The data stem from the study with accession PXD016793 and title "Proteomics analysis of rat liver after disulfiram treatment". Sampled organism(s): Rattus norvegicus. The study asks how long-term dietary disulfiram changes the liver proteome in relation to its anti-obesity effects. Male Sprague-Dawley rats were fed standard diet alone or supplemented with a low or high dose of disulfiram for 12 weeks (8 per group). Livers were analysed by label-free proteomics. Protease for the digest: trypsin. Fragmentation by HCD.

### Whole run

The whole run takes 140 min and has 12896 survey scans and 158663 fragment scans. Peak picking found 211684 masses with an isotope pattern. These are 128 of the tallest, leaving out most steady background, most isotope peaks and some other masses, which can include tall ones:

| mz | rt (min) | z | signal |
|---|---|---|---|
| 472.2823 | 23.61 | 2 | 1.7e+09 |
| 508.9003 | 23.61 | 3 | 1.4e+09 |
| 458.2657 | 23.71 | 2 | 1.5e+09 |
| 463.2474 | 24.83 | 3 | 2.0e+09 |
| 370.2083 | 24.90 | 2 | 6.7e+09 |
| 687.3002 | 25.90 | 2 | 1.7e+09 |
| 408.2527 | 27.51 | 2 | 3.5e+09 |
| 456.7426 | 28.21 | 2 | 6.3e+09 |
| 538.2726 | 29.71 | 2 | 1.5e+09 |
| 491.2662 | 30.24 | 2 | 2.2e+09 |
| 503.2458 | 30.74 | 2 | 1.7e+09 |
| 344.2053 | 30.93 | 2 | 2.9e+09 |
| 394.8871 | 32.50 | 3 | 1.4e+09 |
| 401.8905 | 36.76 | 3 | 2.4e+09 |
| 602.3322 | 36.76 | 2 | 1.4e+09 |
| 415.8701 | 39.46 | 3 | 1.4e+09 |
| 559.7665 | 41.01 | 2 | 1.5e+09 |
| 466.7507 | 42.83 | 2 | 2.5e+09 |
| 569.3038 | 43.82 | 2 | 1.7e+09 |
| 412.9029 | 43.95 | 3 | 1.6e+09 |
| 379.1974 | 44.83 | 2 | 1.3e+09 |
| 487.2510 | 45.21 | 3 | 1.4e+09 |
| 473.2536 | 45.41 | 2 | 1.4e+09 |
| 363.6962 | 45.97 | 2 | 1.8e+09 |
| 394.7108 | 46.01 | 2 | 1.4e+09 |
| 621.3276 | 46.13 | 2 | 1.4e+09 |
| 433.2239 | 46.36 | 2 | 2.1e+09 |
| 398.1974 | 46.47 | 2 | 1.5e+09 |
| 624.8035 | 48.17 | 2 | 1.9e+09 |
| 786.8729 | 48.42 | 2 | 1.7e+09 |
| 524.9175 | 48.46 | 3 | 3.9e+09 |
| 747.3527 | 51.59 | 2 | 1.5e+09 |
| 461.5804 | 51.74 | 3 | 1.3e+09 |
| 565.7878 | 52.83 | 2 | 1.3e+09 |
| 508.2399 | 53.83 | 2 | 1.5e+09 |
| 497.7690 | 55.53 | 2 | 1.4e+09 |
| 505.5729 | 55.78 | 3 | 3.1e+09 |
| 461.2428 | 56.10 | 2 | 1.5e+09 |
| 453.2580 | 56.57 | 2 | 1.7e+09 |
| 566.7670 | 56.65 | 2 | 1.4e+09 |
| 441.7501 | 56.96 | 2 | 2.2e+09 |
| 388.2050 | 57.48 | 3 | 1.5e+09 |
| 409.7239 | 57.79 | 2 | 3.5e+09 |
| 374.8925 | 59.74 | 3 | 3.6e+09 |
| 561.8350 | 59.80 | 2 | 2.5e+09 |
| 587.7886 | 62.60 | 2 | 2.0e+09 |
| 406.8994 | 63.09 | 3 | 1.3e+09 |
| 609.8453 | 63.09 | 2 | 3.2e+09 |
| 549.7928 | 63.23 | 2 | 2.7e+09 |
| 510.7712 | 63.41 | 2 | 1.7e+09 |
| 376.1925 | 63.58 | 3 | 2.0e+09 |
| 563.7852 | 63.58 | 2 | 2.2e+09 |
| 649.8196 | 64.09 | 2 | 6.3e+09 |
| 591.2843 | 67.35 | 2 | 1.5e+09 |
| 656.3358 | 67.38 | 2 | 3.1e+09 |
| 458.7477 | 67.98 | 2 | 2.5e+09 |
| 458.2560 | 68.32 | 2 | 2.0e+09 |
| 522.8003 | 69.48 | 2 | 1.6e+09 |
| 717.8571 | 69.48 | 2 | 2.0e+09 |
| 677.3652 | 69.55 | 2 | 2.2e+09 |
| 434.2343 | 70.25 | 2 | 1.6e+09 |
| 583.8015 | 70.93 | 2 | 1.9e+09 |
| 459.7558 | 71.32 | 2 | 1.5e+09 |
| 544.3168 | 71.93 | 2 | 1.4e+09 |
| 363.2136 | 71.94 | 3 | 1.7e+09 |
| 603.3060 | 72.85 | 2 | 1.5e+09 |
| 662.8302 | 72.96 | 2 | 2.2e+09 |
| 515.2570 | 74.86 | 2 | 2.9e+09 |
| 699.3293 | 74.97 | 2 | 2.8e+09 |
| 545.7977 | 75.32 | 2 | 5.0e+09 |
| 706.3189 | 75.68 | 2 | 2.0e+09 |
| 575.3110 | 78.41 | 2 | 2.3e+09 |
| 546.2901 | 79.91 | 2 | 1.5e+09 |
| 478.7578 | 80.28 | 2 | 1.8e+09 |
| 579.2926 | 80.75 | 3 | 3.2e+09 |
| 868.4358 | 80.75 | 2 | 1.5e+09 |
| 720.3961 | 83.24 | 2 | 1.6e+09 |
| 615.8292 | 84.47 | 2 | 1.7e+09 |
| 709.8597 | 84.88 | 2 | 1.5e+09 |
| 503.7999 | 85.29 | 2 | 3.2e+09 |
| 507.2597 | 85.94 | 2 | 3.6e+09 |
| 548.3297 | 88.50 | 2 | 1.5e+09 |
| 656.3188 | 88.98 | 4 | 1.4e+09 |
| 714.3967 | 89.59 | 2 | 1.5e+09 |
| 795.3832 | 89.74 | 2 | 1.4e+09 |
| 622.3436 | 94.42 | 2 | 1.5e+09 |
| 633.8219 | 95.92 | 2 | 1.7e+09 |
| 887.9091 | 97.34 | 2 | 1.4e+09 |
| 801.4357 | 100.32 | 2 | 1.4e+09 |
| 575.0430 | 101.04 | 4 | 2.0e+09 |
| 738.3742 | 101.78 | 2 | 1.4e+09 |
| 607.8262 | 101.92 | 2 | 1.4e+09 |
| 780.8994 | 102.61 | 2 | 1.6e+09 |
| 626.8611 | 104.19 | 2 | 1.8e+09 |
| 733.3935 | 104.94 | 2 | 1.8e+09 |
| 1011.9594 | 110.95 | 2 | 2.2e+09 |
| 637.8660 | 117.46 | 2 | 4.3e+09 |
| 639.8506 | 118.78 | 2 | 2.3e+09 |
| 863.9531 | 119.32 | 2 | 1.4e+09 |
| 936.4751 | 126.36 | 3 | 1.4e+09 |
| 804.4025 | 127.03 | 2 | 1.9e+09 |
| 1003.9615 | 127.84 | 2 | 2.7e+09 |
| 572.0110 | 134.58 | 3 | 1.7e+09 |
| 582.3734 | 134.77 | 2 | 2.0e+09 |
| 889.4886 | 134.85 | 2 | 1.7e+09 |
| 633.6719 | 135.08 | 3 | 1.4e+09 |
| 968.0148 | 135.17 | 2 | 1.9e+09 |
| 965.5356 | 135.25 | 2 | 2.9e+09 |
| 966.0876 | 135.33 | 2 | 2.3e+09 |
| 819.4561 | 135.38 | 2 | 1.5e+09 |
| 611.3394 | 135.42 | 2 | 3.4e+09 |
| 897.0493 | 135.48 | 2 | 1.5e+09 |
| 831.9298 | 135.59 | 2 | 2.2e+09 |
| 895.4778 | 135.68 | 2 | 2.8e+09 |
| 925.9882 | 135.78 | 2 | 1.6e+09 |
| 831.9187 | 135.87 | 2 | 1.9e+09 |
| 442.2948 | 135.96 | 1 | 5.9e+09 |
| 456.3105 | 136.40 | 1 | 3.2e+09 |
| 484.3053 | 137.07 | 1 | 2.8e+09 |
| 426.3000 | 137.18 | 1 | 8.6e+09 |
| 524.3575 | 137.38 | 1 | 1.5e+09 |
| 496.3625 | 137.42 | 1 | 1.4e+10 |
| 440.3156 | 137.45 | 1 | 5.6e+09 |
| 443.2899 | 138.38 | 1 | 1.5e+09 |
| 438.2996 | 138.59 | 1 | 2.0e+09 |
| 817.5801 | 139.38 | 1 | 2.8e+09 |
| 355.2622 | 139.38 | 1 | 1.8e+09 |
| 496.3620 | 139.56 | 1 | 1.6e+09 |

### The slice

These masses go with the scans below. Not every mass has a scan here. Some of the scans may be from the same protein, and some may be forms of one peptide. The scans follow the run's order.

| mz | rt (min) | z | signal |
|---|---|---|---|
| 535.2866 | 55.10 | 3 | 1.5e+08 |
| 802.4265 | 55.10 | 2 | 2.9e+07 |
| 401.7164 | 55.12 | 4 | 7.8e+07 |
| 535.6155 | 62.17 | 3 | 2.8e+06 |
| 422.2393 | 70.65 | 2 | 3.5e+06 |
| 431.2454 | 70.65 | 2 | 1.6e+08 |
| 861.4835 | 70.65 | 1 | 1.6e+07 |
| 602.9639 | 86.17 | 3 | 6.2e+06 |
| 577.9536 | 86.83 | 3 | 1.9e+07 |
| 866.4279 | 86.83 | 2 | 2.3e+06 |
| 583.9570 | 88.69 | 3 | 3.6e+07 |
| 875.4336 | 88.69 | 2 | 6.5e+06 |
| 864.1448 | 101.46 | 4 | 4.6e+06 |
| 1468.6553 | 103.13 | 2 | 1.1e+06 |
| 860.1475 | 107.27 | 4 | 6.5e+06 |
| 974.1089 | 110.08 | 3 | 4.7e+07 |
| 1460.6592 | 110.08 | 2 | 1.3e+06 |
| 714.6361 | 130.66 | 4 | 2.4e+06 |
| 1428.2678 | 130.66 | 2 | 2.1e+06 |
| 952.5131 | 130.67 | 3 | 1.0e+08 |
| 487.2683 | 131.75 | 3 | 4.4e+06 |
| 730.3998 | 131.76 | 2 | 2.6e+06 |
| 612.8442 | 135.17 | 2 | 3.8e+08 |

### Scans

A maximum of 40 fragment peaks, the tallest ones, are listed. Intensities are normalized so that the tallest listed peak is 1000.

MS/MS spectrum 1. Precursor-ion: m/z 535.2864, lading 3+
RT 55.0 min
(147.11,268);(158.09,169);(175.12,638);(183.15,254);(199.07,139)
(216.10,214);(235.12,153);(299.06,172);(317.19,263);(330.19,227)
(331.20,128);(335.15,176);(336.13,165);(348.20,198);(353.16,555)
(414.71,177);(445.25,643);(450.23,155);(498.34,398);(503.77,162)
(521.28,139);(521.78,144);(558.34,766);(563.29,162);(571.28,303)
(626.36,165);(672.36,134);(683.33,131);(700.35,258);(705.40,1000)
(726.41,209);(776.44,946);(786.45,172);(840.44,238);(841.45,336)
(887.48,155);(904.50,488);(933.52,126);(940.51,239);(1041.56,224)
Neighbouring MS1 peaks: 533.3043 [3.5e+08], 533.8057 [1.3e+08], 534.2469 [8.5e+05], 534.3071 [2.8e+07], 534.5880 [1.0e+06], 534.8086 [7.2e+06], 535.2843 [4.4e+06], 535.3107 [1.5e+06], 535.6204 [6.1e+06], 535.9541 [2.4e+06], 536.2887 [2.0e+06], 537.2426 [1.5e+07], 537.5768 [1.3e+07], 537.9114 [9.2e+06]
Matches: {"TNHPLHQAFLQAAR": 0.99}
Labelled peaks: 158.09 y1-NH3; 175.12 y1; 199.07 b2-NH3; 216.10 b2; 235.12 int. HP; 317.19 y3; 335.15 b3-H2O; 336.13 b3-NH3; 348.20 int. HPL; 353.16 b3; 414.71 b7 2+; 445.25 y4; 450.23 b8 2+; 521.28 y9 2+; 521.78 y9 2+ isotope; 558.34 y5; 563.29 b5; 626.36 y11 2+; 672.36 a6; 700.35 b6; 705.40 y6; 776.44 y7; 887.48 y8-NH3; 904.50 y8; 1041.56 y9

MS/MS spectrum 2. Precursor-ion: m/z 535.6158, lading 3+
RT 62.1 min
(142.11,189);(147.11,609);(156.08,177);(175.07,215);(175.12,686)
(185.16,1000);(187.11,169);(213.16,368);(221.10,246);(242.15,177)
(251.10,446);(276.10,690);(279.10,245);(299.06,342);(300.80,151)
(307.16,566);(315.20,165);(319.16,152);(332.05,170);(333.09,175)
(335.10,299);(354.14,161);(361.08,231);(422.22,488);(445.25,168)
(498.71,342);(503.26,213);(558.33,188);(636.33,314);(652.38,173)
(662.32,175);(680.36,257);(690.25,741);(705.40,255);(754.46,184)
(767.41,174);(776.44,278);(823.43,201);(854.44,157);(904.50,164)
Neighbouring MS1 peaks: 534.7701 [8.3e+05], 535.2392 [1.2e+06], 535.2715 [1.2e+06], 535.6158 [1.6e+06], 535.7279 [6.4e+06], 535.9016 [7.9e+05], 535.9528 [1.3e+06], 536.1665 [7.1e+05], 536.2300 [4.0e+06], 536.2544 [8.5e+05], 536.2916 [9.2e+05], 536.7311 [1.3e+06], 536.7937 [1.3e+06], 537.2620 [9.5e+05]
Compared with scan 1, this peptide measures about 0.99 Da heavier. Shared peaks include scan 1's y1, y4, y5, y6, y7 and y8. Shifted by that mass: scan 1's b3 to 354.14.
Matches: {"TN[Deamidated]HPLHQAFLQAAR": 0.95}
Labelled peaks: 175.12 y1; 354.14 b3; 445.25 y4; 558.33 y5; 705.40 y6; 776.44 y7; 904.50 y8

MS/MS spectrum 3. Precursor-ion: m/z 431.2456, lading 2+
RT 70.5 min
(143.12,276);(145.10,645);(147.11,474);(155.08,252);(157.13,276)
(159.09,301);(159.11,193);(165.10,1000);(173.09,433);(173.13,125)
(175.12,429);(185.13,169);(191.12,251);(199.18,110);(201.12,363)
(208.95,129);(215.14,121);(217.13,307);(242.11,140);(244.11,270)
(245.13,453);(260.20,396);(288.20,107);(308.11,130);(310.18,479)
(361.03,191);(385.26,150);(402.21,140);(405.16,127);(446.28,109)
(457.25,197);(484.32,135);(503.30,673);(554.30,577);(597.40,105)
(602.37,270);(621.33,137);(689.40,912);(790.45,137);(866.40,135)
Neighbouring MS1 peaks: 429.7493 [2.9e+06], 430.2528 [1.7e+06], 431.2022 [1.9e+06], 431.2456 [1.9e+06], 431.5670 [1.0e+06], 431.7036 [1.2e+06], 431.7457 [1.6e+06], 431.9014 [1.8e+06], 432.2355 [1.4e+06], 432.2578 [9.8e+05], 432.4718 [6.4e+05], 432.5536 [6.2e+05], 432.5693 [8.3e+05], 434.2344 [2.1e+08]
Matches: {"ATSVGWLK": 0.99}
Labelled peaks: 145.10 a2; 147.11 y1; 155.08 b2-H2O; 159.09 imm. W; 173.09 b2; 242.11 b3-H2O; 244.11 int. GW; 260.20 y2; 446.28 y3; 503.30 y4; 602.37 y5; 689.40 y6; 790.45 y7

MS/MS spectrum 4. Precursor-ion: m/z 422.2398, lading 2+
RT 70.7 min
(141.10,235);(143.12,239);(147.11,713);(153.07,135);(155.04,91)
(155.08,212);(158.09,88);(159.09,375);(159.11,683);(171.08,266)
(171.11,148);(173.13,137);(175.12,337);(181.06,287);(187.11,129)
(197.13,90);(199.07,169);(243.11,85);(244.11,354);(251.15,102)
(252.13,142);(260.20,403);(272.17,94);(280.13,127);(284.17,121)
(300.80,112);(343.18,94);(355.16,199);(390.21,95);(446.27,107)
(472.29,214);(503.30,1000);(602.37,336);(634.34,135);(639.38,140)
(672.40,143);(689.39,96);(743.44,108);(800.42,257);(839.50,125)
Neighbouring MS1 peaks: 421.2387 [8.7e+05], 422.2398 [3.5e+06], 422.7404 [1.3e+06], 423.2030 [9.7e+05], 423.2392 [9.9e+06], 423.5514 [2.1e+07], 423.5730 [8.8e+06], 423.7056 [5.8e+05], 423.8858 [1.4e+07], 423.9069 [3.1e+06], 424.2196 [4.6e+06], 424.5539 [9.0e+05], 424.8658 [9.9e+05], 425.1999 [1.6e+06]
Relative to scan 3, the neutral mass is about 18.01 Da lighter. Shared peaks include scan 3's y1, y2, y3, y4, y5 and y6. Shifted by that mass: scan 3's b2 to 155.08.
Matches: {"AT[Dehydrated]SVGWLK": 0.85}
Labelled peaks: 147.11 y1; 155.08 b2; 159.09 imm. W; 260.20 y2; 343.18 int. VGW; 446.27 y3; 503.30 y4; 602.37 y5; 689.39 y6

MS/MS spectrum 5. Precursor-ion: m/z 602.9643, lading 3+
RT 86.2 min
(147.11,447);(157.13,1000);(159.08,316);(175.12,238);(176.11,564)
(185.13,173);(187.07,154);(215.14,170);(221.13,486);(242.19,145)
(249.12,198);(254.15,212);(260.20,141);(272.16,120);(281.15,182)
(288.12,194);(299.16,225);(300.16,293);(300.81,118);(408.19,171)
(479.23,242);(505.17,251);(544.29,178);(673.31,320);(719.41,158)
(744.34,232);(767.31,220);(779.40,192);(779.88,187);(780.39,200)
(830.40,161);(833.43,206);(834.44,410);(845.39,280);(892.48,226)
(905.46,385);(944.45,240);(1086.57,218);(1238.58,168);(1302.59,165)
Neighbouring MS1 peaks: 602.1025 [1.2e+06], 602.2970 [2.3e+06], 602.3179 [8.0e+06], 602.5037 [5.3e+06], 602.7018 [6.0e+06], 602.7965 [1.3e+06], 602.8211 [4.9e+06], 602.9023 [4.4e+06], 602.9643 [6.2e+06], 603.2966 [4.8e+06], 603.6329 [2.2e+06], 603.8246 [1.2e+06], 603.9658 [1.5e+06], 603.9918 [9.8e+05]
Matches: {"FTGDGATAH[Carbamidomethyl]LETGGFIR": 0.40}
Labelled peaks: 175.12 y1; 221.13 a2; 249.12 b2; 779.40 y7; 779.88 y15 2+; 830.40 y16 2+; 892.48 y8; 1086.57 y9

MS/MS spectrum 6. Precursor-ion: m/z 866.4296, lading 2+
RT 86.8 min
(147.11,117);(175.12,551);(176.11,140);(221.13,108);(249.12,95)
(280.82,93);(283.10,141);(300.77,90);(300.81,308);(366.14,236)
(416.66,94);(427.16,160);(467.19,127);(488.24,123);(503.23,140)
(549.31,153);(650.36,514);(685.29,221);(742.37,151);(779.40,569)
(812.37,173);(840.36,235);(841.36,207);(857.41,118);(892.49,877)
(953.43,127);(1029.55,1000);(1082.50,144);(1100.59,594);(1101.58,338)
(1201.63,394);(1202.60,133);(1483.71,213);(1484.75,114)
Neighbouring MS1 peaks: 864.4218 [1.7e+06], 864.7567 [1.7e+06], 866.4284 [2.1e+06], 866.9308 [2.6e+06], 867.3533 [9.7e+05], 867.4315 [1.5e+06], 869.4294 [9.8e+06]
Matches: {"FTGD[Dehydrated]GATAHLETGGFIR": 0.85}
Labelled peaks: 175.12 y1; 221.13 a2; 249.12 b2; 283.10 int. GD[Dehydrated]GA; 549.31 y5; 650.36 y6; 685.29 b8-H2O; 742.37 y15 2+; 779.40 y7; 812.37 a9; 840.36 b9; 857.41 p-H2O 2+; 892.49 y8; 953.43 b10; 1029.55 y9; 1082.50 b11; 1100.59 y10; 1201.63 y11; 1483.71 y15

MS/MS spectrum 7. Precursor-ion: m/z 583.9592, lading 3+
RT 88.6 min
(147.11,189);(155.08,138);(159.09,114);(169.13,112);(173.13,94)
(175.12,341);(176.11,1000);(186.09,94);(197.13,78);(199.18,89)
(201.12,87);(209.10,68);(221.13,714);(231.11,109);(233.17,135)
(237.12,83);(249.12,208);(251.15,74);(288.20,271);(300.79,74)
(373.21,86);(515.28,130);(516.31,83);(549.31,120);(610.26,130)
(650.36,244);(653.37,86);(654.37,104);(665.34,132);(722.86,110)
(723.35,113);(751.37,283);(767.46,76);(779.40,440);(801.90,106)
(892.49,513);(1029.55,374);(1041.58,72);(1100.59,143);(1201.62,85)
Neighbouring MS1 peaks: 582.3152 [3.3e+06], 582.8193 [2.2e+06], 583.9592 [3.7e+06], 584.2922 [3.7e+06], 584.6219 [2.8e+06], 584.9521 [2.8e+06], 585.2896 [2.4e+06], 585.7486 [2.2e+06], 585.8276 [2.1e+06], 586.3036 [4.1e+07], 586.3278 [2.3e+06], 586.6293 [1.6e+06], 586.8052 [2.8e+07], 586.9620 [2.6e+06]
Relative to scan 6, this peptide measures about 18.01 Da heavier. Recurring here: that scan's y1, y5, y6, y7, y8, y9, y10 and y11. Shifted by that mass, divided by the ion's charge: scan 6's y15 2+ to 751.37.
Matches: {"FTGDGATAHLETGGFIR": 0.99}
Labelled peaks: 175.12 y1; 209.10 int. AH; 221.13 a2; 231.11 b2-H2O; 249.12 b2; 251.15 int. HL; 288.20 y2; 515.28 y9 2+; 549.31 y5; 650.36 y6; 665.34 y13 2+; 722.86 y14 2+; 751.37 y15 2+; 779.40 y7; 801.90 y16 2+; 892.49 y8; 1029.55 y9; 1100.59 y10; 1201.62 y11

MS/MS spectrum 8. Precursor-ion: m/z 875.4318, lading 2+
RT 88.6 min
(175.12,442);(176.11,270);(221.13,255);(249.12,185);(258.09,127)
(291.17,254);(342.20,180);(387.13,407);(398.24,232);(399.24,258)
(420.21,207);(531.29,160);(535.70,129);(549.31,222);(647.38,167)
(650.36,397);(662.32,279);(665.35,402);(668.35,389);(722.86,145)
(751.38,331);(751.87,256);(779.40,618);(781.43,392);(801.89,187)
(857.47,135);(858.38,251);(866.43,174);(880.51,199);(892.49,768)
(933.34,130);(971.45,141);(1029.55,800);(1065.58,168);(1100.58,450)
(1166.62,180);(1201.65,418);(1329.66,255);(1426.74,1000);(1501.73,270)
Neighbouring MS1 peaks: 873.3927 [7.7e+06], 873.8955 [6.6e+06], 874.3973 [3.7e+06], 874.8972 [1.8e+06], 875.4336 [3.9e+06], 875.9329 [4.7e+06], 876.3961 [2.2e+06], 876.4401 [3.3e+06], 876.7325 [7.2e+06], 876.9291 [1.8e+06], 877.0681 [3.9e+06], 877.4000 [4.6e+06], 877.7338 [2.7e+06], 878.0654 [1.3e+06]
The same neutral mass as scan 7, in a different charge state and at about the same time. Recurring here: scan 7's y7, y8, y9, y10, y13 2+, y14 2+, y15 2+ and y16 2+.
Matches: {"FTGDGATAHLETGGFIR": 0.99}
Labelled peaks: 175.12 y1; 221.13 a2; 249.12 b2; 549.31 y5; 650.36 y6; 665.35 y13 2+; 722.86 y14 2+; 751.38 y15 2+; 779.40 y7; 801.89 y16 2+; 858.38 b9; 866.43 p-H2O 2+; 892.49 y8; 971.45 b10; 1029.55 y9; 1100.58 y10; 1201.65 y11; 1501.73 y15
Probably mixed in: C[Carbamidomethyl]PEMTDQAHMPYTNAVIHEVQR/3 at m/z 876.40, with 258.09 b2; 387.13 b3; 531.29 y4; 668.35 y5; 781.43 y6; 933.34 b8; 1065.58 y9; 1166.62 y10; 1426.74 y12

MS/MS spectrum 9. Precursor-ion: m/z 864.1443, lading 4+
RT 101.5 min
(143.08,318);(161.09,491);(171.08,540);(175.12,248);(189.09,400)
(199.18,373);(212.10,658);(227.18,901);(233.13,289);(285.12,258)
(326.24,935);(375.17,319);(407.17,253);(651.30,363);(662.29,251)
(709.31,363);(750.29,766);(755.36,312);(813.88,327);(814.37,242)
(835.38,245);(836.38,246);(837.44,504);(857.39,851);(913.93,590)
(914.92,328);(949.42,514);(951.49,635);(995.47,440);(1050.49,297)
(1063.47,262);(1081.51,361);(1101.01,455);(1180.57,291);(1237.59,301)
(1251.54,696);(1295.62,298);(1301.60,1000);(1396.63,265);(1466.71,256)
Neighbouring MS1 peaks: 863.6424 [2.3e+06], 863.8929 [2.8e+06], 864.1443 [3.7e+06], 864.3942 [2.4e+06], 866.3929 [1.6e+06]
Matches: {"STNPQDHPM[Oxidation]INPNYLSTETDVEDFRQC[Carbamidomethyl]VK as its M+2 isotope": 0.75}
Labelled peaks: 161.09 a2; 171.08 b2-H2O; 189.09 b2; 212.10 int. NP; 285.12 b3-H2O; 375.17 int. M[Oxidation]IN; 813.88 y13 2+; 837.44 y6; 857.39 y14 2+; 913.93 y15 2+; 995.47 y16 2+; 1050.49 y26 3+; 1081.51 y8; 1101.01 y18 2+; 1180.57 y9; 1251.54 b11; 1295.62 y10; 1396.63 y11

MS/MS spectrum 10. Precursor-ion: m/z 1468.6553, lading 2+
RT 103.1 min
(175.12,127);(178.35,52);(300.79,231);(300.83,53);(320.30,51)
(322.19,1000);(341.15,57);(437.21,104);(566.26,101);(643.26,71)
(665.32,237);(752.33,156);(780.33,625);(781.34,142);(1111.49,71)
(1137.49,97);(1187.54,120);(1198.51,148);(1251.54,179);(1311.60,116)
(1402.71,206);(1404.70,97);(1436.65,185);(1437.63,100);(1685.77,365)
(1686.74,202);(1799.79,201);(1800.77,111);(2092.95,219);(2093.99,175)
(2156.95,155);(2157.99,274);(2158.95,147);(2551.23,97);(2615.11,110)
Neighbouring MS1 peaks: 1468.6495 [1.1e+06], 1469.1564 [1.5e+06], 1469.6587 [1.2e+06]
Matches: {"STNPQDHPM[Oxidation]INPNYLSTETDVEDFR": 0.99}
Labelled peaks: 175.12 y1; 322.19 y2; 341.15 int. PQD; 437.21 y3; 566.26 y4; 643.26 b6; 665.32 y5; 752.33 a7; 780.33 b7; 1111.49 y9; 1137.49 b10; 1187.54 b11-CH4SO; 1198.51 y10; 1251.54 b11; 1311.60 y11; 1436.65 p-CH4SO 2+; 1685.77 y14; 1799.79 y15; 2092.95 b19-CH4SO; 2156.95 b19; 2615.11 b23

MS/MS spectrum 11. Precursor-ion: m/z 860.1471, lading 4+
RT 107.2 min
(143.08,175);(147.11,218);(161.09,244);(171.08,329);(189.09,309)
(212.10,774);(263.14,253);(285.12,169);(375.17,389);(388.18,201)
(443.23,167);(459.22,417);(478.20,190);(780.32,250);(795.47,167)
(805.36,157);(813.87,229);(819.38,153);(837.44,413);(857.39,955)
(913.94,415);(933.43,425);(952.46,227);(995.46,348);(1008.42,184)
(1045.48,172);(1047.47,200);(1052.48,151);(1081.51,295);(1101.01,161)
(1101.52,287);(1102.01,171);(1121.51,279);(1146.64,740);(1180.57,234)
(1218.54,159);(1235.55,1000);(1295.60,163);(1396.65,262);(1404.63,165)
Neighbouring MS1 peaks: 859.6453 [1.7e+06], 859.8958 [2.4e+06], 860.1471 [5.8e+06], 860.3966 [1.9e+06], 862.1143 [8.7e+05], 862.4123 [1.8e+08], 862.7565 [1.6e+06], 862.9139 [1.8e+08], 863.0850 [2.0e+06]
Matches: {"STNPQDHPMINPNYLSTETDVEDFRQC[Carbamidomethyl]VK as its M+2 isotope": 0.99}
Labelled peaks: 147.11 y1; 161.09 a2; 171.08 b2-H2O; 189.09 b2; 212.10 int. NP; 285.12 b3-H2O; 375.17 int. PNY; 478.20 int. PQDH; 780.32 b7; 805.36 b14 2+; 813.87 y13 2+; 837.44 y6; 857.39 y14 2+; 913.94 y15 2+; 952.46 y7; 995.46 y16 2+; 1008.42 b9; 1052.48 y17 2+; 1081.51 y8; 1101.01 y18 2+; 1121.51 b10; 1180.57 y9; 1235.55 b11; 1295.60 y10; 1396.65 y11

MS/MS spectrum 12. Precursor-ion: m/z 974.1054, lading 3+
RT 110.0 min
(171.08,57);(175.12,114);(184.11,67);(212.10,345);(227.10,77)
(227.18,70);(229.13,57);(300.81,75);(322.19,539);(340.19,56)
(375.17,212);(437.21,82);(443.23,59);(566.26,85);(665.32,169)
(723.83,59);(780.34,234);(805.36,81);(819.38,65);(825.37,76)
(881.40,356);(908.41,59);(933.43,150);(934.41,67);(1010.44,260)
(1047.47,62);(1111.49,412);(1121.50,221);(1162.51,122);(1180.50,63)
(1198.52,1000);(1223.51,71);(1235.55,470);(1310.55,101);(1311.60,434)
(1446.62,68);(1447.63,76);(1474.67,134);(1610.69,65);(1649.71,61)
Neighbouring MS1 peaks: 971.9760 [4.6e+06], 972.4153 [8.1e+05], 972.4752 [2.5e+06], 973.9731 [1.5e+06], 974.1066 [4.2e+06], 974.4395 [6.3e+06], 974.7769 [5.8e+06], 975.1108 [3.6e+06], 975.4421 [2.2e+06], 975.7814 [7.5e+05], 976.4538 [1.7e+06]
Relative to scan 10, this peptide measures about 16.00 Da lighter. The peaks in common include scan 10's y1, y2, y3, y4, y5, y9, y10 and y11. Shifted by that mass: that scan's b10 to 1121.50, b11 to 1235.55.
Matches: {"STNPQDHPMINPNYLSTETDVEDFR": 0.99}
Labelled peaks: 171.08 b2-H2O; 175.12 y1; 184.11 int. NP-CO; 212.10 int. NP; 322.19 y2; 375.17 int. PNY; 437.21 y3; 566.26 y4; 665.32 y5; 723.83 b13 2+; 780.34 b7; 805.36 b14 2+; 881.40 y7; 1010.44 y8; 1111.49 y9; 1121.50 b10; 1180.50 y10-H2O; 1198.52 y10; 1235.55 b11; 1311.60 y11; 1474.67 y12

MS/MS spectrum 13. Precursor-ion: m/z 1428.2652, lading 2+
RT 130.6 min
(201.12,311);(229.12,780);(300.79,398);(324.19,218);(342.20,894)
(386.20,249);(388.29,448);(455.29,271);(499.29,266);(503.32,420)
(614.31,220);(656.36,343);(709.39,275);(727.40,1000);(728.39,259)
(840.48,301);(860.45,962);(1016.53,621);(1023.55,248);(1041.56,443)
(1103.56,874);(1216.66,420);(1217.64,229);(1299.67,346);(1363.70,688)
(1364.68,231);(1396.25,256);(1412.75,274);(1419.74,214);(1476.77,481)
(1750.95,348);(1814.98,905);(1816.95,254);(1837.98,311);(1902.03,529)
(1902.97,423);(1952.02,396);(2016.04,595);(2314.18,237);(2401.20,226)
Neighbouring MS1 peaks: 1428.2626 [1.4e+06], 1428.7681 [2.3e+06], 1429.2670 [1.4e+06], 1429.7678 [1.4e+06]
Matches: {"EVILSGGAINSPQLLM[Oxidation]LSGVGNADDLKK": 0.99}
Labelled peaks: 201.12 a2; 229.12 b2; 324.19 b3-H2O; 342.20 b3; 386.20 int. AINS; 388.29 y3; 455.29 b4; 503.32 y4; 656.36 b7; 709.39 b8-H2O; 727.40 b8; 840.48 b9; 860.45 y8; 1016.53 y10; 1023.55 b11-H2O; 1041.56 b11; 1103.56 y11; 1216.66 y12; 1363.70 y13; 1396.25 p-CH4SO 2+; 1419.74 p-NH3 2+; 1476.77 y14; 1814.98 y17; 1902.03 y18; 2016.04 y19; 2314.18 y23; 2401.20 y24

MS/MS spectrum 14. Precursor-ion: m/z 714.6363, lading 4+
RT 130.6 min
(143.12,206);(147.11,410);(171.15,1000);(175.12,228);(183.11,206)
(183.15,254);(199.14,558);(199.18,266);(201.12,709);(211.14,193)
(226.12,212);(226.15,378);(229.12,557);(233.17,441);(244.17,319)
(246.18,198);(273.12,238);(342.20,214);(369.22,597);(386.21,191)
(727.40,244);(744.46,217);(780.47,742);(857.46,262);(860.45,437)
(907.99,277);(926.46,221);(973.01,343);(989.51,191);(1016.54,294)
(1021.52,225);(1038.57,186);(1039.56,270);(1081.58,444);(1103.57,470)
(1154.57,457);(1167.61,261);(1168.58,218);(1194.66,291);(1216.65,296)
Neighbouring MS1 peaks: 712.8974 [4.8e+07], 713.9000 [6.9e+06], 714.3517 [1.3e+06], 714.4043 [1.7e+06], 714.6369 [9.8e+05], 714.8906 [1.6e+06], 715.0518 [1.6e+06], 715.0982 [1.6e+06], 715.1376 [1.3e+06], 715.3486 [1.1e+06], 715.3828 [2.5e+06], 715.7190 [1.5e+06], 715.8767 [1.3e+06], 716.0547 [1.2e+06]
Same neutral mass as scan 13, in a different charge state and at about the same time. Shared peaks include scan 13's b2, b3, b8, y8, y10, y11 and y12.
Matches: {"EVILSGGAINSPQLLM[Oxidation]LSGVGNADDLKK": 0.90}
Labelled peaks: 147.11 y1; 201.12 a2; 229.12 b2; 273.12 int. SGGA; 342.20 b3; 386.21 int. AINS; 727.40 b8; 860.45 y8; 907.99 y17 2+; 1016.54 y10; 1103.57 y11; 1216.65 y12
Probably mixed in: VVAC[Carbamidomethyl]TSAFLLWDPSKVPPR/3 at m/z 715.05, with 175.12 y1; 199.14 b2; 369.22 y3; 780.47 y7; 1081.58 y9; 1194.66 y10

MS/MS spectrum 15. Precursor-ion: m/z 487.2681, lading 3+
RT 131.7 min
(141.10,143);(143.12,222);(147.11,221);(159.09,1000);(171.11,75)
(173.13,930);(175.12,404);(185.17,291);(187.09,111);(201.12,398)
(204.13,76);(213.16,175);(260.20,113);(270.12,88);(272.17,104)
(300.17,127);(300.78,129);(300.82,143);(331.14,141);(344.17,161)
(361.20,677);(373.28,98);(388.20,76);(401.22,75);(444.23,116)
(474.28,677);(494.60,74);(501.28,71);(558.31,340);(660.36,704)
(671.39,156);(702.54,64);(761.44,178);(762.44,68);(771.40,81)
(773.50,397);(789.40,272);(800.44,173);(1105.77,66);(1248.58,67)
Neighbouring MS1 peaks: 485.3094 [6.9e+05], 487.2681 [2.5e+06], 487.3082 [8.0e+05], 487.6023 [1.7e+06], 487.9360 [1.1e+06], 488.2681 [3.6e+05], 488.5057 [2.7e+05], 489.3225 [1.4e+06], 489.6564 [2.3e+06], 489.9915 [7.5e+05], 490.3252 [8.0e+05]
Matches: {"KVC[Carbamidomethyl]IGLEWLWR": 0.99}
Labelled peaks: 143.12 int. IG-CO; 159.09 imm. W; 171.11 int. IG; 175.12 y1; 272.17 int. WL-CO; 300.17 int. WL; 331.14 int. C[Carbamidomethyl]IG; 344.17 y2-NH3; 361.20 y2; 388.20 b3; 444.23 int. C[Carbamidomethyl]IGL; 474.28 y3; 501.28 b4; 558.31 b5; 660.36 y4; 671.39 b6; 771.40 y5-H2O; 789.40 y5; 800.44 b7

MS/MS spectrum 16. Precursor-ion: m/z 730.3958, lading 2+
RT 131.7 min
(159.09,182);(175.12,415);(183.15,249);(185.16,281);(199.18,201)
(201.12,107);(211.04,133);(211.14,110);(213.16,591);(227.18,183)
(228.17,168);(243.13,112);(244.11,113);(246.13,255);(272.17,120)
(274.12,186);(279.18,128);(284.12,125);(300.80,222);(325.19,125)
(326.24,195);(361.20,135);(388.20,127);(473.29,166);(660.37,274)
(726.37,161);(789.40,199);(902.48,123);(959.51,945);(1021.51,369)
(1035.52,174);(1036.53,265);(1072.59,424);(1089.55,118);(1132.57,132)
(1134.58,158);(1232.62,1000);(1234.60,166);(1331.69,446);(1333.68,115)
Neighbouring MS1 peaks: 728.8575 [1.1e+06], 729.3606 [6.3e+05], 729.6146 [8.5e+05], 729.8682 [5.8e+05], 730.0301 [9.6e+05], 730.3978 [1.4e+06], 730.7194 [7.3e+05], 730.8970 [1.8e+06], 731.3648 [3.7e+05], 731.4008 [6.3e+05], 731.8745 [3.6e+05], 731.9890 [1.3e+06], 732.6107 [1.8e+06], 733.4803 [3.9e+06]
The same neutral mass as scan 15, in a different charge state and at about the same time. Recurring here: that scan's b3, y1, y2, y4 and y5.
Matches: {"KVC[Carbamidomethyl]IGLEWLWR": 0.99}
Labelled peaks: 159.09 imm. W; 175.12 y1; 211.14 b2-NH3; 228.17 b2; 243.13 int. LE; 246.13 int. C[Carbamidomethyl]I-CO; 274.12 int. C[Carbamidomethyl]I; 361.20 y2; 388.20 b3; 660.37 y4; 789.40 y5; 902.48 y6; 959.51 y7; 1072.59 y8; 1232.62 y9; 1331.69 y10

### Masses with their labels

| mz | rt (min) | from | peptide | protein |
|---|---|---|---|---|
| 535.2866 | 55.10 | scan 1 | TNHPLHQAFLQAAR | Chdh |
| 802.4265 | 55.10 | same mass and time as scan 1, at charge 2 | TNHPLHQAFLQAAR | Chdh |
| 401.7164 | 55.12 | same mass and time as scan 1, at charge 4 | TNHPLHQAFLQAAR | Chdh |
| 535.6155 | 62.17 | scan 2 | TN[Deamidated]HPLHQAFLQAAR | Chdh |
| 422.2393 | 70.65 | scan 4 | AT[Dehydrated]SVGWLK | Chdh |
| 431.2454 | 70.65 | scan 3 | ATSVGWLK | Chdh |
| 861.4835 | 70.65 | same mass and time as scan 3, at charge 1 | ATSVGWLK | Chdh |
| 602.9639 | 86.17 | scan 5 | FTGDGATAH[Carbamidomethyl]LETGGFIR (only a guess) | Chdh, if the peptide is right |
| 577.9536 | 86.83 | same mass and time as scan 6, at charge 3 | FTGD[Dehydrated]GATAHLETGGFIR | Chdh |
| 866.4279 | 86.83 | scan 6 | FTGD[Dehydrated]GATAHLETGGFIR | Chdh |
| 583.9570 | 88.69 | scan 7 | FTGDGATAHLETGGFIR | Chdh |
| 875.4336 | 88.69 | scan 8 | FTGDGATAHLETGGFIR | Chdh |
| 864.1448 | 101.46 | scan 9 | STNPQDHPM[Oxidation]INPNYLSTETDVEDFRQC[Carbamidomethyl]VK as its M+2 isotope (uncertain) | Chdh, if the peptide is right |
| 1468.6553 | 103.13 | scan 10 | STNPQDHPM[Oxidation]INPNYLSTETDVEDFR | Chdh |
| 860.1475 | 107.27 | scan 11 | STNPQDHPMINPNYLSTETDVEDFRQC[Carbamidomethyl]VK as its M+2 isotope | Chdh |
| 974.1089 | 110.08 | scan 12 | STNPQDHPMINPNYLSTETDVEDFR | Chdh |
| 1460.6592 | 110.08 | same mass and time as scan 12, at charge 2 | STNPQDHPMINPNYLSTETDVEDFR | Chdh |
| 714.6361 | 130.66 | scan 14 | EVILSGGAINSPQLLM[Oxidation]LSGVGNADDLKK | Chdh |
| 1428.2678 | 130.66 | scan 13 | EVILSGGAINSPQLLM[Oxidation]LSGVGNADDLKK | Chdh |
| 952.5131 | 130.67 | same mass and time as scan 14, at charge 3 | EVILSGGAINSPQLLM[Oxidation]LSGVGNADDLKK | Chdh |
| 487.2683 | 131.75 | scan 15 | KVC[Carbamidomethyl]IGLEWLWR | Chdh |
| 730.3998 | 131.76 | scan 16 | KVC[Carbamidomethyl]IGLEWLWR | Chdh |
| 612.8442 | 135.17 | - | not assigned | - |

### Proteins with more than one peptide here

- Scans 1, 2, 3, 4, 6, 7, 8, 10, 11, 12, 13, 14, 15 and 16: 7 peptides of Choline dehydrogenase, mitochondrial (Chdh, Q6UPE0). These scans cover residues 199-212, 296-323, 366-393, 434-441 and 444-472 of its 599 residues. Scans 5 and 9 may belong here too.